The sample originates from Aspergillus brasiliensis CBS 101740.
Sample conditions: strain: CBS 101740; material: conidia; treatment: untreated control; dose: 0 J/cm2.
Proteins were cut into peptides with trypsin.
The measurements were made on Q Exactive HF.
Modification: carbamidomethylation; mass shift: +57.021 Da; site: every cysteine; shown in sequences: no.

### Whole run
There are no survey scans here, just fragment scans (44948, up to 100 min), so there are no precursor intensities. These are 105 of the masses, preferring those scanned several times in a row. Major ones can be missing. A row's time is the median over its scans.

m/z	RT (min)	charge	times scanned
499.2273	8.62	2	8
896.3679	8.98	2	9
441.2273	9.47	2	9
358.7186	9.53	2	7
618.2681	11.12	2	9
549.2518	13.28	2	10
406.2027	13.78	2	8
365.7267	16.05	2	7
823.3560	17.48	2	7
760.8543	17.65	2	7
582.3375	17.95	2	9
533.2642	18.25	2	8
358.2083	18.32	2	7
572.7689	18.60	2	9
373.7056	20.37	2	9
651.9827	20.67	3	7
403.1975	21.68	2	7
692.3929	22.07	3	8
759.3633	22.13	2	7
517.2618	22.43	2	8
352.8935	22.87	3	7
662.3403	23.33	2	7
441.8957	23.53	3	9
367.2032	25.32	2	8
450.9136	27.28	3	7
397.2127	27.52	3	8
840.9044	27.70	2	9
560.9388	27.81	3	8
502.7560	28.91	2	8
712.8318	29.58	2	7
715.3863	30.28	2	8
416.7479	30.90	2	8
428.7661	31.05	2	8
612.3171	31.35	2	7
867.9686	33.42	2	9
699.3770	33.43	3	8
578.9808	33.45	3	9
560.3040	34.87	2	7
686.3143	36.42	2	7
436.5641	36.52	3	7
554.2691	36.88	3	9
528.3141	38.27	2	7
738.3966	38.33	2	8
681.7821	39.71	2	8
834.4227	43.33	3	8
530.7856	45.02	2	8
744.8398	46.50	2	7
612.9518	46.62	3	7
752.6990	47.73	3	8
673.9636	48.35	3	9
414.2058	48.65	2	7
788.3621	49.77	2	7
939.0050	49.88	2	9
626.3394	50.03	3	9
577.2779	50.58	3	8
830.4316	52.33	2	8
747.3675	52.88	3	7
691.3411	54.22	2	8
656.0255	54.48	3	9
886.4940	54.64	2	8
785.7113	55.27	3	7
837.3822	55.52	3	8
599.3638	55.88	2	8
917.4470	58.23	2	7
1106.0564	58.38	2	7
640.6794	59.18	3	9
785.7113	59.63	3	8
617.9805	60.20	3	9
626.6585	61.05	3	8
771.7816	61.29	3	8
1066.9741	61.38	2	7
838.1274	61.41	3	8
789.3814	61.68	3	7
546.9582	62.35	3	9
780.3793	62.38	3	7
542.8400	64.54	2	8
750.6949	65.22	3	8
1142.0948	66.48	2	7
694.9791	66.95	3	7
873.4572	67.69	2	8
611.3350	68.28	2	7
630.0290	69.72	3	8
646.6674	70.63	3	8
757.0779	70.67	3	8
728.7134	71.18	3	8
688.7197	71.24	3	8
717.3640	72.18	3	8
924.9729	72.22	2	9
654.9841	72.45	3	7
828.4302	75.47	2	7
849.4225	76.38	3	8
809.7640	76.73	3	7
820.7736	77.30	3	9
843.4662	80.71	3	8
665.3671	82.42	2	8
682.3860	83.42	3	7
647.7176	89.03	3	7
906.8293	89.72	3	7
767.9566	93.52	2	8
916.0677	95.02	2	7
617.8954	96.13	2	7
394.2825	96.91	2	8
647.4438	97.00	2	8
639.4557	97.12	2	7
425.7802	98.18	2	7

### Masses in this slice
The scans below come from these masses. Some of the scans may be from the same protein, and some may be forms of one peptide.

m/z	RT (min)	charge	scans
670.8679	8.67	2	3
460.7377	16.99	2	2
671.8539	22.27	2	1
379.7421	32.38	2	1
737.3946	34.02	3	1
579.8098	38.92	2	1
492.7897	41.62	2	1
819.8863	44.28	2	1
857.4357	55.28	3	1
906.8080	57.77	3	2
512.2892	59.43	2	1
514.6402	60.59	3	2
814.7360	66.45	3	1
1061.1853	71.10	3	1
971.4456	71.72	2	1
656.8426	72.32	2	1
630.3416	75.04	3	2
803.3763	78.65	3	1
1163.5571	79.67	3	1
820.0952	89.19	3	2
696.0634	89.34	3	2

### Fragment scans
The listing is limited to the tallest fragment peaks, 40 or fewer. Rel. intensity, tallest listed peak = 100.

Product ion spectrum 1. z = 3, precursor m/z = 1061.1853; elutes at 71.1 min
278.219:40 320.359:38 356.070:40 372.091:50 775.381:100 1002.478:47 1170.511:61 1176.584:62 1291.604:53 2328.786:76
First choice: LAESGLGWKPSGGGETFTLDSSNIGAAQWSR selected as M+2
Confidence: uncertain
Assigned peaks:
278.219 40 ?
320.359 38 ?
356.070 40 ?
372.091 50 ?
775.381 100 y7
1002.478 47 b20++
1170.511 61 ?
1176.584 62 y11
1291.604 53 y12
2328.786 76 ?

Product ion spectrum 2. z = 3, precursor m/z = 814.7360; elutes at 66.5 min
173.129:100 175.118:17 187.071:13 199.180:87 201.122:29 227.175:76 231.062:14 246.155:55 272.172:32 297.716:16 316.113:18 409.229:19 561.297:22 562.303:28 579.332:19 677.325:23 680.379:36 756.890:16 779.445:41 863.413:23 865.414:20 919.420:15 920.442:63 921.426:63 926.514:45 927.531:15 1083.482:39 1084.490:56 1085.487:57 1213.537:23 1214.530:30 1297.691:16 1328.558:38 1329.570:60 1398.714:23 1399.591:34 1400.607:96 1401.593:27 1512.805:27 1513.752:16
First choice: SIDDEEGALNTGSNLFVTGIHPR
Confidence: probable
Assigned peaks:
173.129 100 a2
175.118 17 y1
187.071 13 ?
199.180 87 ?
201.122 29 b2
227.175 76 ?
231.062 14 ?
246.155 55 ?
272.172 32 y2
297.716 16 ?
316.113 18 internal-EEG
409.229 19 y3
561.297 22 ?
562.303 28 y5-NH3
579.332 19 y5
677.325 23 ?
680.379 36 y6
756.890 16 y14++
779.445 41 y7
863.413 23 ?
865.414 20 ?
919.420 15 ?
920.442 63 ?
921.426 63 ?
926.514 45 y8
927.531 15 ?
1083.482 39 ?
1084.490 56 ?
1085.487 57 ?
1213.537 23 ?
1214.530 30 ?
1297.691 16 y12
1328.558 38 ?
1329.570 60 ?
1398.714 23 ?
1399.591 34 ?
1400.607 96 ?
1401.593 27 ?
1512.805 27 ?
1513.752 16 ?

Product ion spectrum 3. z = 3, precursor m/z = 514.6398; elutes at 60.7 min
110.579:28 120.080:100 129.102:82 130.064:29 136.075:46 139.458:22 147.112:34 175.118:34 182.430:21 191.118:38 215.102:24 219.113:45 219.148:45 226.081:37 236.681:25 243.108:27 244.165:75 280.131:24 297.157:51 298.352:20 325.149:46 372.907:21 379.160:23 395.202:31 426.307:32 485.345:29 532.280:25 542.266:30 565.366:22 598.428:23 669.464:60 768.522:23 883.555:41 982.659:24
First choice: QNVAFVDVAIKLPK
Confidence: secure
Assigned peaks:
110.579 28 ?
120.080 100 imm. F
129.102 82 y1-H2O
130.064 29 ?
136.075 46 ?
139.458 22 ?
147.112 34 y1
175.118 34 ?
182.430 21 ?
191.118 38 internal-AF-CO
215.102 24 internal-VD
219.113 45 internal-AF
219.148 45 ?
226.081 37 b2-NH3
236.681 25 ?
243.108 27 b2
244.165 75 y2
280.131 24 ?
297.157 51 ?
298.352 20 ?
325.149 46 b3-NH3
372.907 21 ?
379.160 23 ?
395.202 31 b4-H2O
426.307 32 internal-AIKL
485.345 29 y4
532.280 25 ?
542.266 30 b5-H2O
565.366 22 ?
598.428 23 y5
669.464 60 y6
768.522 23 ?
883.555 41 y8
982.659 24 ?

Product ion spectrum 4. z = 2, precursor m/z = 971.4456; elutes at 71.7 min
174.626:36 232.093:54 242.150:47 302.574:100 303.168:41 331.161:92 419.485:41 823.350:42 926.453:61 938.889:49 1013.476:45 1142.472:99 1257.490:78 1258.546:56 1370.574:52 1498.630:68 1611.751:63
First choice: SSGVIQLDGFDQEDFER
Confidence: probable
Assigned peaks:
174.626 36 ?
232.093 54 b3
242.150 47 internal-IQ
302.574 100 ?
303.168 41 ?
331.161 92 b4
419.485 41 ?
823.350 42 y6
926.453 61 ?
938.889 49 ?
1013.476 45 ?
1142.472 99 y9
1257.490 78 y10
1258.546 56 ?
1370.574 52 y11
1498.630 68 y12
1611.751 63 y13

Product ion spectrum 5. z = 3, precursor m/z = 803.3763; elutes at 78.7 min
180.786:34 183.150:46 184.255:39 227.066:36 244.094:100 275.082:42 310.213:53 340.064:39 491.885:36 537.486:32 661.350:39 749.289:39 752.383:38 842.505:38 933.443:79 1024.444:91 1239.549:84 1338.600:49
First choice: no peptide assigned

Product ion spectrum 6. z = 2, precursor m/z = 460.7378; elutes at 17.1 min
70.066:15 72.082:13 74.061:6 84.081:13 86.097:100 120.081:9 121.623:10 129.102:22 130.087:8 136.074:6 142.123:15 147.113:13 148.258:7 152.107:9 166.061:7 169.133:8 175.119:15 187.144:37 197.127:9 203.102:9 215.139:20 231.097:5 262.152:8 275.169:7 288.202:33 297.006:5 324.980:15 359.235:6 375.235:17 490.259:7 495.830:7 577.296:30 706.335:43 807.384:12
First choice: LTESDISR
Confidence: secure
Assigned peaks:
70.066 15 ?
72.082 13 ?
74.061 6 imm. T
84.081 13 ?
86.097 100 imm. L/I
120.081 9 ?
121.623 10 ?
129.102 22 ?
130.087 8 ?
136.074 6 ?
142.123 15 ?
147.113 13 ?
148.258 7 ?
152.107 9 ?
166.061 7 ?
169.133 8 ?
175.119 15 y1
187.144 37 a2
197.127 9 b2-H2O
203.102 9 internal-TE-CO
215.139 20 b2
231.097 5 internal-TE
262.152 8 y2
275.169 7 ?
288.202 33 ?
297.006 5 ?
324.980 15 ?
359.235 6 ?
375.235 17 y3
490.259 7 y4
495.830 7 ?
577.296 30 y5
706.335 43 y6
807.384 12 y7

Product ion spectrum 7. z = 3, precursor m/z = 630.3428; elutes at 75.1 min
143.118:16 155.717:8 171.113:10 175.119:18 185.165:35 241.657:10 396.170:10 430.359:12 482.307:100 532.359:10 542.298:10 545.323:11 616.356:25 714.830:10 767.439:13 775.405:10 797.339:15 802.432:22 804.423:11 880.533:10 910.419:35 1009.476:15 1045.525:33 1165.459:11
First choice: NDDTHTLIVLGLDPPLR
Confidence: probable
Assigned peaks:
143.118 16 internal-LG-CO
155.717 8 ?
171.113 10 internal-LG
175.119 18 y1
185.165 35 ?
241.657 10 y4++
396.170 10 ?
430.359 12 ?
482.307 100 y4
532.359 10 ?
542.298 10 ?
545.323 11 ?
616.356 25 ?
714.830 10 ?
767.439 13 y7
775.405 10 ?
797.339 15 b7
802.432 22 ?
804.423 11 ?
880.533 10 y8
910.419 35 b8
1009.476 15 b9
1045.525 33 ?
1165.459 11 ?

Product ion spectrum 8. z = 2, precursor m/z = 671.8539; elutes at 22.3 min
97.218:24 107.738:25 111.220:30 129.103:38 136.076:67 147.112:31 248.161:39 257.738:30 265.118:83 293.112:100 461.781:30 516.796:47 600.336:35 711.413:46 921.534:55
First choice: YEEPIHQVVTK
Confidence: secure
Assigned peaks:
97.218 24 ?
107.738 25 ?
111.220 30 ?
129.103 38 y1-H2O
136.076 67 imm. Y
147.112 31 y1
248.161 39 y2
257.738 30 ?
265.118 83 a2
293.112 100 b2
461.781 30 ?
516.796 47 y9-H2O++
600.336 35 ?
711.413 46 y6
921.534 55 ?

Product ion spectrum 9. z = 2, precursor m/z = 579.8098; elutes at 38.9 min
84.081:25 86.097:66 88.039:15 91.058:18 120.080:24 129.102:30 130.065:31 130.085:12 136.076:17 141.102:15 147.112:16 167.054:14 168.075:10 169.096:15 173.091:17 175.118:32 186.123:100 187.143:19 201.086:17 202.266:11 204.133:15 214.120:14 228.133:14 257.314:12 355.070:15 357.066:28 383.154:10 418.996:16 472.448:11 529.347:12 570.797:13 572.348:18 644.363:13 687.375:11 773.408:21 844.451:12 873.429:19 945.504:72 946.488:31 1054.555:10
First choice: NVTAEDLAAVR
Confidence: secure
Assigned peaks:
84.081 25 ?
86.097 66 imm. L/I
88.039 15 imm. D
91.058 18 ?
120.080 24 ?
129.102 30 ?
130.065 31 ?
130.085 12 ?
136.076 17 ?
141.102 15 ?
147.112 16 ?
167.054 14 ?
168.075 10 ?
169.096 15 ?
173.091 17 internal-TA
175.118 32 y1
186.123 100 a2
187.143 19 ?
201.086 17 internal-AE
202.266 11 ?
204.133 15 ?
214.120 14 b2
228.133 14 ?
257.314 12 ?
355.070 15 ?
357.066 28 ?
383.154 10 ?
418.996 16 ?
472.448 11 ?
529.347 12 y5
570.797 13 prec-H2O++
572.348 18 ?
644.363 13 y6
687.375 11 ?
773.408 21 y7
844.451 12 y8
873.429 19 ?
945.504 72 y9
946.488 31 ?
1054.555 10 ?

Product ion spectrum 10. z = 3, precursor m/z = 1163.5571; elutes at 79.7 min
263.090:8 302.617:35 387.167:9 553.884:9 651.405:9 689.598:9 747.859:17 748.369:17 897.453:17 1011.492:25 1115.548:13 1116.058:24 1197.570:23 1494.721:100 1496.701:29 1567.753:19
First choice: LVGLGEDHTLENQSDSPSLPAEWNANTAFAFR selected as M+2
Confidence: uncertain
Not ruled out: LVGLGEDHTLEN(+0.98)QSDSPSLPAEWNANTAFAFR selected as M+1, outside chance
A deamidated peptide is hard to tell from a heavier isotope of the unmodified one.
Assigned peaks, assuming the first:
263.090 8 ?
302.617 35 ?
387.167 9 internal-AEW
553.884 9 ?
651.405 9 ?
689.598 9 ?
747.859 17 y13++
748.369 17 ?
897.453 17 y8
1011.492 25 y9
1115.548 13 ?
1116.058 24 ?
1197.570 23 y10
1494.721 100 y13
1496.701 29 ?
1567.753 19 ?

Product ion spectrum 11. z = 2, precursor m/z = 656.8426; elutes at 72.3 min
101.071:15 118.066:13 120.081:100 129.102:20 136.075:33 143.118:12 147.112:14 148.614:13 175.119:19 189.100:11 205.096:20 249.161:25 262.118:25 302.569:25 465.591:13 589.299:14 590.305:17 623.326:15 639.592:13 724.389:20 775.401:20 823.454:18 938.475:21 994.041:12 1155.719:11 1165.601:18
First choice: FGGLDVTESFIK
Confidence: secure
Assigned peaks:
101.071 15 ?
118.066 13 ?
120.081 100 imm. F
129.102 20 y1-H2O
136.075 33 ?
143.118 12 ?
147.112 14 y1
148.614 13 ?
175.119 19 ?
189.100 11 ?
205.096 20 b2
249.161 25 ?
262.118 25 b3
302.569 25 ?
465.591 13 ?
589.299 14 b6
590.305 17 ?
623.326 15 ?
639.592 13 ?
724.389 20 y6
775.401 20 ?
823.454 18 y7
938.475 21 y8
994.041 12 ?
1155.719 11 ?
1165.601 18 y11

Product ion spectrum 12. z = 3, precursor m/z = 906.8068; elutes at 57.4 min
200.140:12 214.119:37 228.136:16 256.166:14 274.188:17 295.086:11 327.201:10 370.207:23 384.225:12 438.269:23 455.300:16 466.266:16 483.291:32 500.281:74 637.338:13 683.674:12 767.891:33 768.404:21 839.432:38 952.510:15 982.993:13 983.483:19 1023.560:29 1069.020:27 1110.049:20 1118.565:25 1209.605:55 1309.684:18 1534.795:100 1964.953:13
First choice: GVVNIVTASQNTPEVGEAITTHPEVR
Confidence: secure
Assigned peaks:
200.140 12 ?
214.119 37 internal-VN
228.136 16 ?
256.166 14 b3
274.188 17 y2
295.086 11 ?
327.201 10 internal-VNI
370.207 23 b4
384.225 12 ?
438.269 23 ?
455.300 16 ?
466.266 16 b5-NH3
483.291 32 b5
500.281 74 y4
637.338 13 y5
683.674 12 ?
767.891 33 y14++
768.404 21 ?
839.432 38 y7
952.510 15 y8
982.993 13 y18++
983.483 19 ?
1023.560 29 y9
1069.020 27 y20++
1110.049 20 b22++
1118.565 25 y21++
1209.605 55 y11
1309.684 18 ?
1534.795 100 y14
1964.953 13 y18

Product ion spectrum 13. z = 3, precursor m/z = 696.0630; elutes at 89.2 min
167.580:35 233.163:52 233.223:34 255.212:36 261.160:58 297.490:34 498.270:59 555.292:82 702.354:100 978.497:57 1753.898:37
First choice: IFLPPIGGLTVYIFGPPER
Confidence: probable
Assigned peaks:
167.580 35 ?
233.163 52 a2
233.223 34 ?
255.212 36 ?
261.160 58 b2
297.490 34 ?
498.270 59 y4
555.292 82 y5
702.354 100 y6
978.497 57 y8
1753.898 37 ?

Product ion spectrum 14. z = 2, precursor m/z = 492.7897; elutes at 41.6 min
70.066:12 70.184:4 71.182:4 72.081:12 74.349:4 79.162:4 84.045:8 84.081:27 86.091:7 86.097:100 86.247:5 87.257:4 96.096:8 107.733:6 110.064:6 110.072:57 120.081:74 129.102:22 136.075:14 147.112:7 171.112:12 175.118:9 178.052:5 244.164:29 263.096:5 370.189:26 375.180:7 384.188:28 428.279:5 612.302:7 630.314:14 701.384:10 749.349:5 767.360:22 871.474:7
First choice: IGLASDALPK
Confidence: secure
Assigned peaks:
70.066 12 imm. P
70.184 4 ?
71.182 4 ?
72.081 12 ?
74.349 4 ?
79.162 4 ?
84.045 8 ?
84.081 27 imm. K-NH3
86.091 7 ?
86.097 100 imm. L/I
86.247 5 ?
87.257 4 ?
96.096 8 ?
107.733 6 ?
110.064 6 ?
110.072 57 ?
120.081 74 ?
129.102 22 y1-H2O
136.075 14 ?
147.112 7 y1
171.112 12 b2
175.118 9 ?
178.052 5 ?
244.164 29 y2
263.096 5 ?
370.189 26 ?
375.180 7 ?
384.188 28 ?
428.279 5 y4
612.302 7 ?
630.314 14 ?
701.384 10 y7
749.349 5 ?
767.360 22 ?
871.474 7 y9

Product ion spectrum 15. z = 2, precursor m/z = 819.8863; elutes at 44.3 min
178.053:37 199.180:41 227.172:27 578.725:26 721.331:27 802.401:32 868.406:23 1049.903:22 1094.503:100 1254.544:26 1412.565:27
First choice: LIGTCPEFSAADTEK
Confidence: probable
Assigned peaks:
178.053 37 ?
199.180 41 a2
227.172 27 b2
578.725 26 ?
721.331 27 y7
802.401 32 ?
868.406 23 y8
1049.903 22 ?
1094.503 100 y10
1254.544 26 y11
1412.565 27 ?

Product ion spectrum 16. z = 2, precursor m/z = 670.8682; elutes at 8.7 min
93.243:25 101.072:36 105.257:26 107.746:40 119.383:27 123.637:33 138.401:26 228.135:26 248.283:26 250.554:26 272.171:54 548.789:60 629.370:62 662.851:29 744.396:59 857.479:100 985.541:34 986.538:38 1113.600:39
First choice: none found

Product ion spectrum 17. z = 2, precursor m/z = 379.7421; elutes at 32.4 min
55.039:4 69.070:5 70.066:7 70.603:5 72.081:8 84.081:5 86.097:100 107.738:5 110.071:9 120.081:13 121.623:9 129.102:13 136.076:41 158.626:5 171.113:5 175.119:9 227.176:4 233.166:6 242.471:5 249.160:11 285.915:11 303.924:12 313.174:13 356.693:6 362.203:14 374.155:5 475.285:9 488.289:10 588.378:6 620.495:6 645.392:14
First choice: IGLLGASK
Confidence: probable
Assigned peaks:
55.039 4 ?
69.070 5 ?
70.066 7 ?
70.603 5 ?
72.081 8 ?
84.081 5 imm. K-NH3
86.097 100 imm. L/I
107.738 5 ?
110.071 9 ?
120.081 13 ?
121.623 9 ?
129.102 13 y1-H2O
136.076 41 ?
158.626 5 ?
171.113 5 b2
175.119 9 ?
227.176 4 ?
233.166 6 ?
242.471 5 ?
249.160 11 ?
285.915 11 ?
303.924 12 ?
313.174 13 ?
356.693 6 ?
362.203 14 y4
374.155 5 ?
475.285 9 y5
488.289 10 ?
588.378 6 y6
620.495 6 ?
645.392 14 y7

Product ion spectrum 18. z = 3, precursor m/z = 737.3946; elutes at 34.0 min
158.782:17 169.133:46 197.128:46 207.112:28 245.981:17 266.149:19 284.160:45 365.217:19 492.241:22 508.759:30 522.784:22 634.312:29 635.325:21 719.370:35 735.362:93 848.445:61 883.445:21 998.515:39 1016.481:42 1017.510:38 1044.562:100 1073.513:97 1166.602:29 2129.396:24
First choice: KVPVSNQSGTPAPVITAATSER
Confidence: probable
Assigned peaks:
158.782 17 ?
169.133 46 internal-VP-CO
197.128 46 internal-VP
207.112 28 ?
245.981 17 ?
266.149 19 internal-PAP
284.160 45 internal-PVS
365.217 19 internal-PAPV
492.241 22 y4
508.759 30 ?
522.784 22 y10++
634.312 29 y6
635.325 21 ?
719.370 35 ?
735.362 93 y7
848.445 61 y8
883.445 21 ?
998.515 39 b10
1016.481 42 ?
1017.510 38 ?
1044.562 100 y10
1073.513 97 ?
1166.602 29 b12
2129.396 24 ?

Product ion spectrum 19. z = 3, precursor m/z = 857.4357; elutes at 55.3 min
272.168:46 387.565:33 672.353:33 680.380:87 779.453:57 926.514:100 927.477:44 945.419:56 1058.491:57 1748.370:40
Against scan 2, this peptide measures about 128.10 Da heavier. The peaks in common include scan 2's y2, y6, y7 and y8.
First choice: KSIDDEEGALNTGSNLFVTGIHPR
Confidence: probable
Assigned peaks:
272.168 46 y2
387.565 33 ?
672.353 33 ?
680.380 87 y6
779.453 57 y7
926.514 100 y8
927.477 44 ?
945.419 56 b9
1058.491 57 b10
1748.370 40 ?

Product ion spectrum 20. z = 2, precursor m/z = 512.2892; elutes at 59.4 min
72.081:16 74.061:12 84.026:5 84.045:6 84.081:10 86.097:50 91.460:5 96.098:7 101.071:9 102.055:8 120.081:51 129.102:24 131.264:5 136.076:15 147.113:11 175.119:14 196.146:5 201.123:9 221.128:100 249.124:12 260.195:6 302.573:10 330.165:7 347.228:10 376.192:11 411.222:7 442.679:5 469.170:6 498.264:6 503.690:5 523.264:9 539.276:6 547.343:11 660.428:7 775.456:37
First choice: TFDITVSLK
Confidence: secure
Assigned peaks:
72.081 16 imm. V
74.061 12 a1
84.026 5 ?
84.045 6 ?
84.081 10 imm. K-NH3
86.097 50 imm. L/I
91.460 5 ?
96.098 7 ?
101.071 9 ?
102.055 8 ?
120.081 51 imm. F
129.102 24 y1-H2O
131.264 5 ?
136.076 15 ?
147.113 11 y1
175.119 14 ?
196.146 5 ?
201.123 9 internal-TV
221.128 100 a2
249.124 12 b2
260.195 6 y2
302.573 10 ?
330.165 7 internal-DIT
347.228 10 y3
376.192 11 ?
411.222 7 ?
442.679 5 ?
469.170 6 ?
498.264 6 ?
503.690 5 ?
523.264 9 ?
539.276 6 ?
547.343 11 y5
660.428 7 y6
775.456 37 y7

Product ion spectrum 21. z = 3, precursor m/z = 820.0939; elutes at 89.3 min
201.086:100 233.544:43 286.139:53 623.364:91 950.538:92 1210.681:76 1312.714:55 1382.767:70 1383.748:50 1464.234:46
First choice: AEIGDVAGDTFATFLDVLHLTPR
Confidence: uncertain
Assigned peaks:
201.086 100 b2
233.544 43 ?
286.139 53 internal-IGD
623.364 91 y5
950.538 92 y8
1210.681 76 y10
1312.714 55 ?
1382.767 70 y12
1383.748 50 ?
1464.234 46 ?

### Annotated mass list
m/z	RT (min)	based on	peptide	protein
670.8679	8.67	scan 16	unassigned	-
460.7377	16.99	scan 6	LTESDISR	RRM domain-containing protein (A0A1L9UL50)
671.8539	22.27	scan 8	YEEPIHQVVTK	FACT complex subunit POB3 (A0A1L9UL43)
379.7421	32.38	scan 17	IGLLGASK	D-xylose 1-dehydrogenase (NADP(+), D-xylono-1,5-lactone-forming) (A0A1L9UEB3)
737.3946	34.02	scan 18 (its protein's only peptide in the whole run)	KVPVSNQSGTPAPVITAATSER	AMP-activated protein kinase glycogen-binding domain-containing protein (A0A1L9UJW4) (rests on one peptide)
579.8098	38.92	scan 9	NVTAEDLAAVR	Aldolase (A0A1L9U838)
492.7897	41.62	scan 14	IGLASDALPK	Uncharacterized protein (A0A1L9UXU1)
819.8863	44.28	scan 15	LIGTCPEFSAADTEK	Succinate-semialdehyde dehydrogenase (A0A1L9UHW1)
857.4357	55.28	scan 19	KSIDDEEGALNTGSNLFVTGIHPR	RRM domain-containing protein (A0A1L9UL50)
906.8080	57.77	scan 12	GVVNIVTASQNTPEVGEAITTHPEVR	Succinate-semialdehyde dehydrogenase (A0A1L9UHW1)
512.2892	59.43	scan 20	TFDITVSLK	FACT complex subunit POB3 (A0A1L9UL43)
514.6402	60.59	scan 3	QNVAFVDVAIKLPK	DUF1682 domain protein (A0A1L9UGQ9)
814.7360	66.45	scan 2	SIDDEEGALNTGSNLFVTGIHPR	RRM domain-containing protein (A0A1L9UL50)
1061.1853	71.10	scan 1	LAESGLGWKPSGGGETFTLDSSNIGAAQWSR selected as M+2 (uncertain)	FACT complex subunit POB3 (A0A1L9UL43), if the peptide is right
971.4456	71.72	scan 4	SSGVIQLDGFDQEDFER	FACT complex subunit POB3 (A0A1L9UL43)
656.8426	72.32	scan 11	FGGLDVTESFIK	Uncharacterized protein (A0A1L9UXU1)
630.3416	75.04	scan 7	NDDTHTLIVLGLDPPLR	FACT complex subunit POB3 (A0A1L9UL43)
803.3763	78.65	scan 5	unassigned	-
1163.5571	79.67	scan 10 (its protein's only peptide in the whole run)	LVGLGEDHTLENQSDSPSLPAEWNANTAFAFR selected as M+2 (only a guess)	Uncharacterized protein (A0A1L9V0N4), if the peptide is right (rests on one peptide)
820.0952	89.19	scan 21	AEIGDVAGDTFATFLDVLHLTPR (uncertain)	FACT complex subunit POB3 (A0A1L9UL43), if the peptide is right
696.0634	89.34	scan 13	IFLPPIGGLTVYIFGPPER	Aldolase (A0A1L9U838)

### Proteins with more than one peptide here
- Scans 2, 6 and 19: 3 peptides of RRM domain-containing protein (ASPBRDRAFT_42099, A0A1L9UL50). These scans cover residues 47-78 of its 297 residues.
- Scans 4, 7, 8 and 20: 4 peptides of FACT complex subunit POB3 (ASPBRDRAFT_175437, A0A1L9UL43). These scans cover residues 63-79, 286-302, 344-354 and 430-438 of its 573 residues. Scans 1 and 21 may belong here too.
- Scans 9 and 13: 2 peptides of Aldolase (ASPBRDRAFT_134899, A0A1L9U838). These scans cover residues 243-261 and 430-440 of its 785 residues.
- Scans 11 and 14: 2 peptides of Uncharacterized protein (ASPBRDRAFT_38929, A0A1L9UXU1). These scans cover residues 124-133 and 385-396 of its 719 residues.
- Scans 12 and 15: 2 peptides of Succinate-semialdehyde dehydrogenase (ASPBRDRAFT_44171, A0A1L9UHW1). These scans cover residues 43-57 and 209-234 of its 496 residues.